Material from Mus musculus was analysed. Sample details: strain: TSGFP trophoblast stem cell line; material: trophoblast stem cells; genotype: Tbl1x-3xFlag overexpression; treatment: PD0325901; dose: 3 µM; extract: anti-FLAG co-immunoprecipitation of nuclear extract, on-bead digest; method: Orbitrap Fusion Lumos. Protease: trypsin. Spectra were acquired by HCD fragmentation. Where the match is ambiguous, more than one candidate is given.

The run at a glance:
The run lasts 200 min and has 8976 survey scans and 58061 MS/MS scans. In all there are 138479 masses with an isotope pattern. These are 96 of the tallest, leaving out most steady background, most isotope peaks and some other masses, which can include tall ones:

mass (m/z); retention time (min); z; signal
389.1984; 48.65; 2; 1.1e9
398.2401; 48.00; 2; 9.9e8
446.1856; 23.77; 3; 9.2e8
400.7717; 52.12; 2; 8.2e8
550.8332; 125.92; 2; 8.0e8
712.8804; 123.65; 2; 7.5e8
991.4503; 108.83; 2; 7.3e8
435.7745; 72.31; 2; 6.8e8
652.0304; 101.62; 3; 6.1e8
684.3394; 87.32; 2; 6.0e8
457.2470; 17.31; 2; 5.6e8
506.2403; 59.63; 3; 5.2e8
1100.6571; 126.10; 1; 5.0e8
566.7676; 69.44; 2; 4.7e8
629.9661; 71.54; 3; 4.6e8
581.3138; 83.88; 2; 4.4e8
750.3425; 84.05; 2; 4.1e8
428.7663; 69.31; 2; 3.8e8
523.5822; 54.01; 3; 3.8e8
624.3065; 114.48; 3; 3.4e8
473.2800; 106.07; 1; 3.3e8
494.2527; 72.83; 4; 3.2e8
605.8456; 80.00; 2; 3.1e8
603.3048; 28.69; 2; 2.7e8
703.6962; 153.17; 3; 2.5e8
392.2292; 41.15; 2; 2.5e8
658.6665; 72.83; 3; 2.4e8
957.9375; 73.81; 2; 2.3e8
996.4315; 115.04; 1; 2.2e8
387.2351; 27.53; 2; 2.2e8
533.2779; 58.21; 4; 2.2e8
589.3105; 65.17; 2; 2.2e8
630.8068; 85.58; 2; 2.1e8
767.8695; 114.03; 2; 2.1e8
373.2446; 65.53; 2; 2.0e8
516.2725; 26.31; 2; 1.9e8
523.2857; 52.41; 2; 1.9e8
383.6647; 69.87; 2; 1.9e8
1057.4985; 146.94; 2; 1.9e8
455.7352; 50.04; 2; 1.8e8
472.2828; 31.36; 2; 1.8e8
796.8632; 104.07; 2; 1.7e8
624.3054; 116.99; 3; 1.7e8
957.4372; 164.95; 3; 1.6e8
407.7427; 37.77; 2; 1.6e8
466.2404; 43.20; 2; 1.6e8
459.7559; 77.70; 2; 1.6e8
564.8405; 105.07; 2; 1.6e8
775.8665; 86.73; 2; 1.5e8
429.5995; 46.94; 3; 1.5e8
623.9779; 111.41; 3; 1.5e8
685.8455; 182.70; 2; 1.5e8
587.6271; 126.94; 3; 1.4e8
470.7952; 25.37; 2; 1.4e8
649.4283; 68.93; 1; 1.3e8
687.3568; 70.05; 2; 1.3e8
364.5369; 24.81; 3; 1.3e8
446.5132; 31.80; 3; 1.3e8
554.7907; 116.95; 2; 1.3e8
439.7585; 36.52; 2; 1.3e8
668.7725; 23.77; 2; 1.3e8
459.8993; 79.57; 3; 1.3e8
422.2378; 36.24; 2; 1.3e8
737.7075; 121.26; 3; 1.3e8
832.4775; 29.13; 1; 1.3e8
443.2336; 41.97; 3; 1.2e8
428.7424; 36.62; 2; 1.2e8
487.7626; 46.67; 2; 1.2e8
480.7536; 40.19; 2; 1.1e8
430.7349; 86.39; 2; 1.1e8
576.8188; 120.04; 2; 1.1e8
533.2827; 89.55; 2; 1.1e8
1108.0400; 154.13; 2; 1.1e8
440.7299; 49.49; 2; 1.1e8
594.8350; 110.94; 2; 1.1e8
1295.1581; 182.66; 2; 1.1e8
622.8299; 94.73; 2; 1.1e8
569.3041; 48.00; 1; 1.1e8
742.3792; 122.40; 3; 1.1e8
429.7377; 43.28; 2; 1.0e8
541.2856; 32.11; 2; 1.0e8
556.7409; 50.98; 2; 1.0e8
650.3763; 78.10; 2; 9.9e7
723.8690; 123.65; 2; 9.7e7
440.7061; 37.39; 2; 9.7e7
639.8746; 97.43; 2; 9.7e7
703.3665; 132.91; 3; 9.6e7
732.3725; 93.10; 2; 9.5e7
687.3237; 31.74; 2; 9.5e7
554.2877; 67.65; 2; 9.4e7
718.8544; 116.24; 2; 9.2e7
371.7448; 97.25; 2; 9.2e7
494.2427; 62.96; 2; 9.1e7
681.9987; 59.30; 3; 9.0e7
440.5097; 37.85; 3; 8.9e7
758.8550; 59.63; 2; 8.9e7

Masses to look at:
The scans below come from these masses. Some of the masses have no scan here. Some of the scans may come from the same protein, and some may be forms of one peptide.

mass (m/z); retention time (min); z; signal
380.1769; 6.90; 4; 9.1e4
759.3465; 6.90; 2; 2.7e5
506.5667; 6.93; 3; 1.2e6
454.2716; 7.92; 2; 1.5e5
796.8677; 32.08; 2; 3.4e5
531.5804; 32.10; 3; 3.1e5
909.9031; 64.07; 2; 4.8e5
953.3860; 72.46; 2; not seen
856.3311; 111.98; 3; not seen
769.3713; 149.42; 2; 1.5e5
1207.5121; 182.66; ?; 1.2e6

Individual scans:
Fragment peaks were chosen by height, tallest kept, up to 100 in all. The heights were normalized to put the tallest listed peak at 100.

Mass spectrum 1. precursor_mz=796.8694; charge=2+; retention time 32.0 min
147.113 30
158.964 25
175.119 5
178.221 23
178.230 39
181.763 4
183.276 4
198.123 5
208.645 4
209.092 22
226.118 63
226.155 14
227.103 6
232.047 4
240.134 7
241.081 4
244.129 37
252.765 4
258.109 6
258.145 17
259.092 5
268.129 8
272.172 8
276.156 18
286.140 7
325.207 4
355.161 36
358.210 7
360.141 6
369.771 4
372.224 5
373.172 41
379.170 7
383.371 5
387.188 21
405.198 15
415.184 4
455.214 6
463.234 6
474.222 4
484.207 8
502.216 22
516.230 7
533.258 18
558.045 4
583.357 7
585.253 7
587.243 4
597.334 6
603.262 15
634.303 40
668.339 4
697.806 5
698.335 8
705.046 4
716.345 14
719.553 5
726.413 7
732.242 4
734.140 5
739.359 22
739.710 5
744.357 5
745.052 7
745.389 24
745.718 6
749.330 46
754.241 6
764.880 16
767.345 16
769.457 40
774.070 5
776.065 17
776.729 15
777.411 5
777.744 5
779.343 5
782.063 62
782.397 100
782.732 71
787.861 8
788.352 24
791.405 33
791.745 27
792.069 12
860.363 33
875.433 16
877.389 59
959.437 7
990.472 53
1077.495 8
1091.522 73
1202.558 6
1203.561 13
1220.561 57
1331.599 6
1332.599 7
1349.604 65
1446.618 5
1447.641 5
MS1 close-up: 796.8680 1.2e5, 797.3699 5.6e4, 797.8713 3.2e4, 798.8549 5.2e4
Candidate sequences:
1. DKEETIQDTQEEK, probability 99%
Labelled peaks:
* 1091.522 = y_9
* 1349.604 = y_11
* 226.118 = b_2-H2O
* 877.389 = y_7
* 1220.561 = y_10
* 990.472 = y_8
* 749.330 = y_6
* 373.172 = b_3
* 634.303 = y_5
* 244.129 = b_2
* 355.161 = b_3-H2O
* 860.363 = y_7-NH3
* 147.113 = y_1
* 788.352 = parent-NH3^2
* 739.359 = y_12^2
* 502.216 = b_4
* 387.188 = y_3-H2O
* 276.156 = y_2
* 533.258 = y_4
* 258.145 = y_2-H2O
* 603.262 = b_5
* 405.198 = y_3
* 716.345 = b_6
* 484.207 = b_4-H2O
* 698.335 = b_6-H2O
* 787.861 = parent-H2O^2
* 959.437 = b_8
* 585.253 = b_5-H2O
* 1332.599 = y_11-H2O 13C
* 516.230 = y_4-NH3
* 1202.558 = y_10-H2O
* 1331.599 = y_11-H2O
* 258.109 = int QE
* 227.103 = b_2-NH3
* 360.141 = int EET
* 1446.618 = b_12
* 259.092 = int EE
* 474.222 = a_4
* 241.081 = int EE-H2O

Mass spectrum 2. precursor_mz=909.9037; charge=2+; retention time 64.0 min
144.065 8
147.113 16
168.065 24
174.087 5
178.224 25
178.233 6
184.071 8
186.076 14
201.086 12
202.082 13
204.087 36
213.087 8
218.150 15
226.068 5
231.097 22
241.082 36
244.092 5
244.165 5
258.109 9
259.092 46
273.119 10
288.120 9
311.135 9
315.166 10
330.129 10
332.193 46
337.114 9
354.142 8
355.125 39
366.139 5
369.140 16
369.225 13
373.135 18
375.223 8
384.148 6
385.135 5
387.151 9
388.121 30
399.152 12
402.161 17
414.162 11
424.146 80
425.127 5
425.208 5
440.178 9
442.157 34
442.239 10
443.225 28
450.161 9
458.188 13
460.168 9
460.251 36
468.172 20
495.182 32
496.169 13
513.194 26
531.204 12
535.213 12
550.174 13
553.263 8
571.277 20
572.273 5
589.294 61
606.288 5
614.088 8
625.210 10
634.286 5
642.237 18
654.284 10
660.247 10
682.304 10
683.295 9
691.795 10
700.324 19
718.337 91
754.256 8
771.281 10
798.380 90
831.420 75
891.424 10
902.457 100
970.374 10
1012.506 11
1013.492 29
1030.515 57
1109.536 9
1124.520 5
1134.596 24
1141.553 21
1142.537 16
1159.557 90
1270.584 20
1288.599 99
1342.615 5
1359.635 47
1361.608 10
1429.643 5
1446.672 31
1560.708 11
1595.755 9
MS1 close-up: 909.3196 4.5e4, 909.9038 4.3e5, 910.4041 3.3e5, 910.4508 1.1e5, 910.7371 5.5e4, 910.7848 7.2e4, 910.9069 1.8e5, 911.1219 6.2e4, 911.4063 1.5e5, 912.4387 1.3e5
Candidate sequences:
1. EENSAEEQALEEQNAK, probability 99%
Labelled peaks:
* 902.457 = y_8
* 1288.599 = y_11
* 718.337 = y_6
* 1159.557 = y_10
* 831.420 = y_7
* 589.294 = y_5
* 1030.515 = y_9
* 1359.635 = y_12
* 332.193 = y_3
* 259.092 = b_2
* 355.125 = b_3-H2O
* 460.251 = y_4
* 241.082 = b_2-H2O
* 442.157 = b_4-H2O
* 1446.672 = y_13
* 1013.492 = y_9-NH3
* 443.225 = y_4-NH3
* 513.194 = b_5-H2O
* 231.097 = a_2
* 1141.553 = y_10-H2O
* 1270.584 = y_11-H2O
* 700.324 = y_6-H2O
* 373.135 = b_3
* 642.237 = b_6-H2O
* 402.161 = int ENSA
* 1142.537 = y_10-NH3
* 147.113 = y_1
* 369.140 = int EEQ-H2O
* 218.150 = y_2
* 458.188 = int AEEQ
* 202.082 = int NS
* 201.086 = int AE
* 531.204 = b_5
* 1012.506 = y_9-H2O
* 1560.708 = y_14
* 970.374 = b_9-H2O
* 442.239 = y_4-H2O
* 315.166 = y_3-NH3
* 330.129 = int AEE
* 273.119 = int NSA
* 771.281 = b_7-H2O
* 660.247 = b_6
* 387.151 = int EEQ
* 288.120 = int SAE
* 460.168 = b_4
* 258.109 = int EQ
* 184.071 = int NS-H2O
* 174.087 = int NS-CO
* 244.092 = int EN
* 572.273 = y_5-NH3
* 1429.643 = y_13-NH3
* 1342.615 = y_12-NH3

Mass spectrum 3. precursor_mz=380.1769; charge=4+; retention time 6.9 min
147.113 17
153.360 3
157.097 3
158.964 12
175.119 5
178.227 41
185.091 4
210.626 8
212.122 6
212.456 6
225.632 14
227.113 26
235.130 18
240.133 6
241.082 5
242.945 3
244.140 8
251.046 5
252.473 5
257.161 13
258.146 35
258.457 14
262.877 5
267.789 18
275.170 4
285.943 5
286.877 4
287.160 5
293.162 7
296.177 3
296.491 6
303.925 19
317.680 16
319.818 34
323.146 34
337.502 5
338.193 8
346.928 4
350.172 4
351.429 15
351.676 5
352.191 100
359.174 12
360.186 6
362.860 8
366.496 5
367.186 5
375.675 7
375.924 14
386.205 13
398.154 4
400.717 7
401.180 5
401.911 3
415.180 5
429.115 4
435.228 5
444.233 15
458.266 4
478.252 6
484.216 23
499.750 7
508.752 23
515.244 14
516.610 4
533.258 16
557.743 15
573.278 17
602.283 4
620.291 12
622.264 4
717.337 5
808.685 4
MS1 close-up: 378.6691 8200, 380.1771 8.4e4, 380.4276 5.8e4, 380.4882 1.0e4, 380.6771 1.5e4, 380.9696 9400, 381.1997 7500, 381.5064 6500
Candidate sequences:
1. SRPHRS[+79.9663]PSEEQK, probability 95%
Labelled peaks:
* 352.191 = b_6-H3PO4^2
* 258.146 = y_2-NH3
* 227.113 = b_2-NH3
* 484.216 = b_8-H2O^2
* 508.752 = b_9-H3PO4^2
* 267.789 = b_6^3
* 573.278 = b_10-H3PO4^2
* 147.113 = y_1
* 533.258 = y_4
* 317.680 = b_5^2
* 444.233 = b_8-H3PO4^2
* 557.743 = b_9^2
* 515.244 = y_4-H2O
* 375.924 = parent-NH3^4
* 257.161 = y_2-H2O
* 386.205 = y_3-H2O
* 620.291 = y_5
* 359.174 = y_6^2
* 244.140 = b_2
* 400.717 = b_7-H3PO4^2
* 375.675 = parent-H2O^4
* 212.122 = b_5^3
* 478.252 = b_4
* 401.180 = b_6^2
* 717.337 = y_6
* 415.180 = b_10^3
* 622.264 = b_10^2
* 350.172 = y_6-H2O^2
* 602.283 = y_5-H2O
* 185.091 = int PS
* 275.170 = y_2
* 157.097 = int PS-CO

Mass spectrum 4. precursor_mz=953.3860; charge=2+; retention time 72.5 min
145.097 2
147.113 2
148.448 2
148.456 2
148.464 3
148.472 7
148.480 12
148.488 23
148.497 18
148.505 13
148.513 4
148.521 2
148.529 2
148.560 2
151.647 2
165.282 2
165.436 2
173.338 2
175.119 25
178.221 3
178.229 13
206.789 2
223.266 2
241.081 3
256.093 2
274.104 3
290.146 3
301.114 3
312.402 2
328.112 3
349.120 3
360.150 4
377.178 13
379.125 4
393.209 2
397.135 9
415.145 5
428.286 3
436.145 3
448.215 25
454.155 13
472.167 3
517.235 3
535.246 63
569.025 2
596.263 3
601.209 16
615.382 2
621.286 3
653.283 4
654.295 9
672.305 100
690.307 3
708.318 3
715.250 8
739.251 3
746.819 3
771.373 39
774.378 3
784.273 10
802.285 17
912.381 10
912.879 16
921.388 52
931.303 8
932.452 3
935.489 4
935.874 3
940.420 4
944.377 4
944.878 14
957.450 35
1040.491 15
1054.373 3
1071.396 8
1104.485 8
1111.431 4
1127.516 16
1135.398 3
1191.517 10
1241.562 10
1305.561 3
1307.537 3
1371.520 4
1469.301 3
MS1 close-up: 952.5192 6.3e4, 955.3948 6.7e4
Candidate sequences:
1. [-17.0265]-QESSGENSM[+15.9949]WVHSASDR, probability 99%
Labelled peaks:
* 672.305 = y_6
* 535.246 = y_5
* 921.388 = parent-CH4SO^2
* 771.373 = y_7
* 957.450 = y_8
* 175.119 = y_1
* 448.215 = y_4
* 802.285 = b_8
* 601.209 = b_6
* 1127.516 = y_10-CH4SO
* 1040.491 = y_9-CH4SO
* 944.878 = parent-NH3^2
* 454.155 = b_5-H2O
* 377.178 = y_3
* 1241.562 = y_11-CH4SO
* 1191.517 = y_10
* 784.273 = b_8-H2O
* 654.295 = y_6-H2O
* 397.135 = b_4-H2O
* 715.250 = b_7
* 1071.396 = b_10-CH4SO
* 931.303 = b_9-H2O
* 1104.485 = y_9
* 415.145 = b_4
* 1371.520 = b_12
* 940.420 = y_8-NH3
* 944.377 = parent-H2O^2
* 360.150 = y_3-NH3
* 653.283 = y_11^2
* 596.263 = y_10^2
* 301.114 = int GEN
* 621.286 = y_11-CH4SO^2
* 274.104 = int SGE
* 241.081 = b_2
* 1305.561 = y_11
* 472.167 = b_5
* 328.112 = b_3
* 517.235 = y_5-H2O
* 290.146 = y_2
* 1135.398 = b_10
* 349.120 = int NSM[+15.9949]
* 256.093 = int SGE-H2O

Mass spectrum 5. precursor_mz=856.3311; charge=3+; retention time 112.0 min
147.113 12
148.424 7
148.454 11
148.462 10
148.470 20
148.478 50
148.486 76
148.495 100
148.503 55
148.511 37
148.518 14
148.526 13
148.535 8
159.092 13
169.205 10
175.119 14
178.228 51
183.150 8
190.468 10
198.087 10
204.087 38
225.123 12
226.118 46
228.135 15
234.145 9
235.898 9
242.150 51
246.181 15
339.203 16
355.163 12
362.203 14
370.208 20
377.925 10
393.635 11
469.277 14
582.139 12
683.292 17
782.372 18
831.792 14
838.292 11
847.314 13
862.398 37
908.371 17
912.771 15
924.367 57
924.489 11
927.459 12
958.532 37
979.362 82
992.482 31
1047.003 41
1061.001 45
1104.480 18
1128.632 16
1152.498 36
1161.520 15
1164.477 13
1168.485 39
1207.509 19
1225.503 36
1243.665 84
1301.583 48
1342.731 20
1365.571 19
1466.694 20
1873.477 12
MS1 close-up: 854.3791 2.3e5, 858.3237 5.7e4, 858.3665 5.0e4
Candidate sequences: unidentified

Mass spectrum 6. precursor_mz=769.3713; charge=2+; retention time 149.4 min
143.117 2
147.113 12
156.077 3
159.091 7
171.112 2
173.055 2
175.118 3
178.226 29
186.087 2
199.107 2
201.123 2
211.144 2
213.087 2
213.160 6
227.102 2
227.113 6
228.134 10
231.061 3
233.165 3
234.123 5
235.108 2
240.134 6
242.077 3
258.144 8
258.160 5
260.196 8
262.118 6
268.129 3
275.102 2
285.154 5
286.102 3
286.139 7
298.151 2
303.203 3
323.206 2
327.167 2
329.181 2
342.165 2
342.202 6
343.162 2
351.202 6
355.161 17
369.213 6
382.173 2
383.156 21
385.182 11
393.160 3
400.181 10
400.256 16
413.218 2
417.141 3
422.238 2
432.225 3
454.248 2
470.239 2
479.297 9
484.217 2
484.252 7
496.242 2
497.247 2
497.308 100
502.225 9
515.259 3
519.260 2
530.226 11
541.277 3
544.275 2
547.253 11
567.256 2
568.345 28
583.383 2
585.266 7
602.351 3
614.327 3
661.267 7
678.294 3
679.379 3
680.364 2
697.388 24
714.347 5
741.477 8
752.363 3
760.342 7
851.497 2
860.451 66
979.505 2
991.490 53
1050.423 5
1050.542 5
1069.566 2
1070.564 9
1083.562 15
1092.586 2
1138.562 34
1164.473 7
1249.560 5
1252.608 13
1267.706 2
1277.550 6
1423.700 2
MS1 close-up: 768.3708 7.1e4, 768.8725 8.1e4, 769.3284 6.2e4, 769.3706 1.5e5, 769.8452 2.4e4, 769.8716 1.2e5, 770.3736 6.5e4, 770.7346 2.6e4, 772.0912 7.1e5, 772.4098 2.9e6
Candidate sequences:
1. N[+0.9840]GLNFMYEAPPGVK, probability 90%
Labelled peaks:
* 497.308 = y_5
* 860.451 = y_8
* 991.490 = y_9
* 1138.562 = y_10
* 568.345 = y_6
* 697.388 = y_7
* 383.156 = b_4-NH3
* 400.256 = y_4
* 1252.608 = y_11
* 147.113 = y_1
* 547.253 = b_5
* 530.226 = b_5-NH3
* 228.134 = int LN
* 400.181 = b_4
* 258.144 = a_3
* 286.139 = b_3
* 661.267 = b_6-NH3
* 262.118 = int NF
* 351.202 = int PPGV
* 234.123 = int NF-CO
* 285.154 = int GLN
* 432.225 = int GLNF
* 268.129 = b_3-H2O
* 393.160 = int NFM
* 678.294 = b_6
* 303.203 = y_3
* 679.379 = y_7-H2O
* 680.364 = y_7-NH3
* 171.112 = int GL
* 143.117 = int GL-CO
* 173.055 = b_2
* 519.260 = a_5
* 382.173 = b_4-H2O

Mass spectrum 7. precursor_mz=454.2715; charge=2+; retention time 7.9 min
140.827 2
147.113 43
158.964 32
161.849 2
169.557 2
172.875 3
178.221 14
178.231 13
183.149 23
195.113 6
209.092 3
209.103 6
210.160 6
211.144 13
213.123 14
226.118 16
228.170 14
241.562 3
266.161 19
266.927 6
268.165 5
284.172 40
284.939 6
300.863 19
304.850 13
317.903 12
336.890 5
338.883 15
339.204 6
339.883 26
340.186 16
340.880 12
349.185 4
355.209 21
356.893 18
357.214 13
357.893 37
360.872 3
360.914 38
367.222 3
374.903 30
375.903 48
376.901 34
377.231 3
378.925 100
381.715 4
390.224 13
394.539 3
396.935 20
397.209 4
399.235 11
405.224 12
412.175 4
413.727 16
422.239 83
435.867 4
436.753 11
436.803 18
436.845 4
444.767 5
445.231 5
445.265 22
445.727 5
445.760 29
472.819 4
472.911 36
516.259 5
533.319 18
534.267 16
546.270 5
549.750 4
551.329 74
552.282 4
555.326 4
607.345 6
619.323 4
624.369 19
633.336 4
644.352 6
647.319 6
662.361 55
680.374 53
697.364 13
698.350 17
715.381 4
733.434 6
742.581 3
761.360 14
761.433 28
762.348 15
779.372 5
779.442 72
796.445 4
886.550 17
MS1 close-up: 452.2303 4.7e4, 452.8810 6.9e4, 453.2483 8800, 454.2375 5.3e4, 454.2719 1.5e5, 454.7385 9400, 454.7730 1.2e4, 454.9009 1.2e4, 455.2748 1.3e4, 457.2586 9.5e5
Candidate sequences:
1. KVEPVAHK, probability 99%
Labelled peaks:
* 551.329 = y_5
* 779.442 = y_7
* 662.361 = y_6-H2O
* 680.374 = y_6
* 147.113 = y_1
* 284.172 = y_2
* 445.760 = parent-NH3^2
* 761.433 = b_7
* 445.265 = parent-H2O^2
* 355.209 = y_3
* 624.369 = b_6
* 266.161 = y_2-H2O
* 340.186 = b_3-NH3
* 228.170 = b_2
* 211.144 = b_2-NH3
* 357.214 = b_3
* 390.224 = y_7^2
* 405.224 = int PVAH
* 210.160 = b_2-H2O
* 339.204 = b_3-H2O
* 607.345 = b_6-NH3
* 733.434 = a_7
* 268.165 = b_5-H2O^2
* 381.715 = y_7-NH3^2
* 397.209 = int EPVA

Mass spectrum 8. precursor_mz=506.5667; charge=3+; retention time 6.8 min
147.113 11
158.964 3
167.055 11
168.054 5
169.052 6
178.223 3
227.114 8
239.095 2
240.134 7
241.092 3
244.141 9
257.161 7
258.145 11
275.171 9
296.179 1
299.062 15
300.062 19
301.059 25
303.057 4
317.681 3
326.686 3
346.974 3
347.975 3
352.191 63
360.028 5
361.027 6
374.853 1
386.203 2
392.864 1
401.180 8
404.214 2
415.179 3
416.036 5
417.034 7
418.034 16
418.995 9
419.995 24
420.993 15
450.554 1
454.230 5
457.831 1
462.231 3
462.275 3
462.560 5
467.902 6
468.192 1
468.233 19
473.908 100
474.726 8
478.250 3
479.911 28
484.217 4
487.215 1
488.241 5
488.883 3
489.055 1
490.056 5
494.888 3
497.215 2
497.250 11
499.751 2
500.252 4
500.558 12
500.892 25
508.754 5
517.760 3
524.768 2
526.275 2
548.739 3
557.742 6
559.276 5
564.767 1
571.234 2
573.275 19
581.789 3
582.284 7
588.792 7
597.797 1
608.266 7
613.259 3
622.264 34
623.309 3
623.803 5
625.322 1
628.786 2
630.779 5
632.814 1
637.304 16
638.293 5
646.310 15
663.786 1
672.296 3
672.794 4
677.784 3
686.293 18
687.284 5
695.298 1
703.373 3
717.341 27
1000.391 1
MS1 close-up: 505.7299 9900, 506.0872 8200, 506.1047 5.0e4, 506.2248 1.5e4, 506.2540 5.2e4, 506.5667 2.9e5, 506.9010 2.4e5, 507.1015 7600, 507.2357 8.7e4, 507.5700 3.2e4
Same neutral mass as scan 3, at another charge and at about the same time. The peaks in common include scan 3's b_4, b_5^2, b_6^2, b_9^2, b_10^2, y_1, y_2 and y_6.
Candidate sequences:
1. SRPHRS[+79.9663]PSEEQK, probability 99%
Labelled peaks:
* 473.908 = parent-H3PO4^3
* 352.191 = b_6-H3PO4^2
* 622.264 = b_10^2
* 717.341 = y_6
* 500.892 = parent-NH3^3
* 573.275 = b_10-H3PO4^2
* 686.293 = b_11^2
* 637.304 = b_11-H3PO4^2
* 500.558 = parent-H2O^3
* 147.113 = y_1
* 258.145 = y_2-NH3
* 275.171 = y_2
* 244.141 = b_2
* 227.114 = b_2-NH3
* 401.180 = b_6^2
* 257.161 = y_2-H2O
* 588.792 = y_10-H3PO4^2
* 557.742 = b_9^2
* 508.754 = b_9-H3PO4^2
* 484.217 = b_8-H2O^2
* 317.681 = b_5^2
* 548.739 = b_9-H2O^2
* 677.784 = b_11-NH3^2
* 703.373 = b_6-H3PO4
* 478.250 = b_4
* 613.259 = b_10-H2O^2
* 404.214 = y_3
* 386.203 = y_3-H2O
* 571.234 = int PSEEQ

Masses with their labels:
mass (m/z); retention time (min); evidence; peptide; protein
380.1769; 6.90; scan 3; SRPHRS[+79.9663]PSEEQK; Cir1
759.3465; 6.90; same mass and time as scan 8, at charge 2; SRPHRS[+79.9663]PSEEQK; Cir1
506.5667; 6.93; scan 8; SRPHRS[+79.9663]PSEEQK; Cir1
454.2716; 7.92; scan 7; KVEPVAHK; Epb41l2
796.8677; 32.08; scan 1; DKEETIQDTQEEK; Epb41l2
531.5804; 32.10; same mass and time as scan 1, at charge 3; DKEETIQDTQEEK; Epb41l2
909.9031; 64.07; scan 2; EENSAEEQALEEQNAK; Utp3
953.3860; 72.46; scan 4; [-17.0265]-QESSGENSM[+15.9949]WVHSASDR; Cir1
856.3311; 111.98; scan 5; unknown; -
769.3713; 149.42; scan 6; N[+0.9840]GLNFMYEAPPGVK; Cir1
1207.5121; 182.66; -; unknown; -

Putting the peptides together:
- Scans 1 and 7: 2 peptides of Band 4.1-like protein 2 (Epb41l2, O70318). These scans cover residues 165-177 and 708-715 of its 988 residues.
- Scans 3, 4, 6 and 8: 3 peptides of Corepressor interacting with RBPJ 1 (Cir1, Q9DA19). These scans cover residues 66-79, 355-371 and 420-431 of its 450 residues.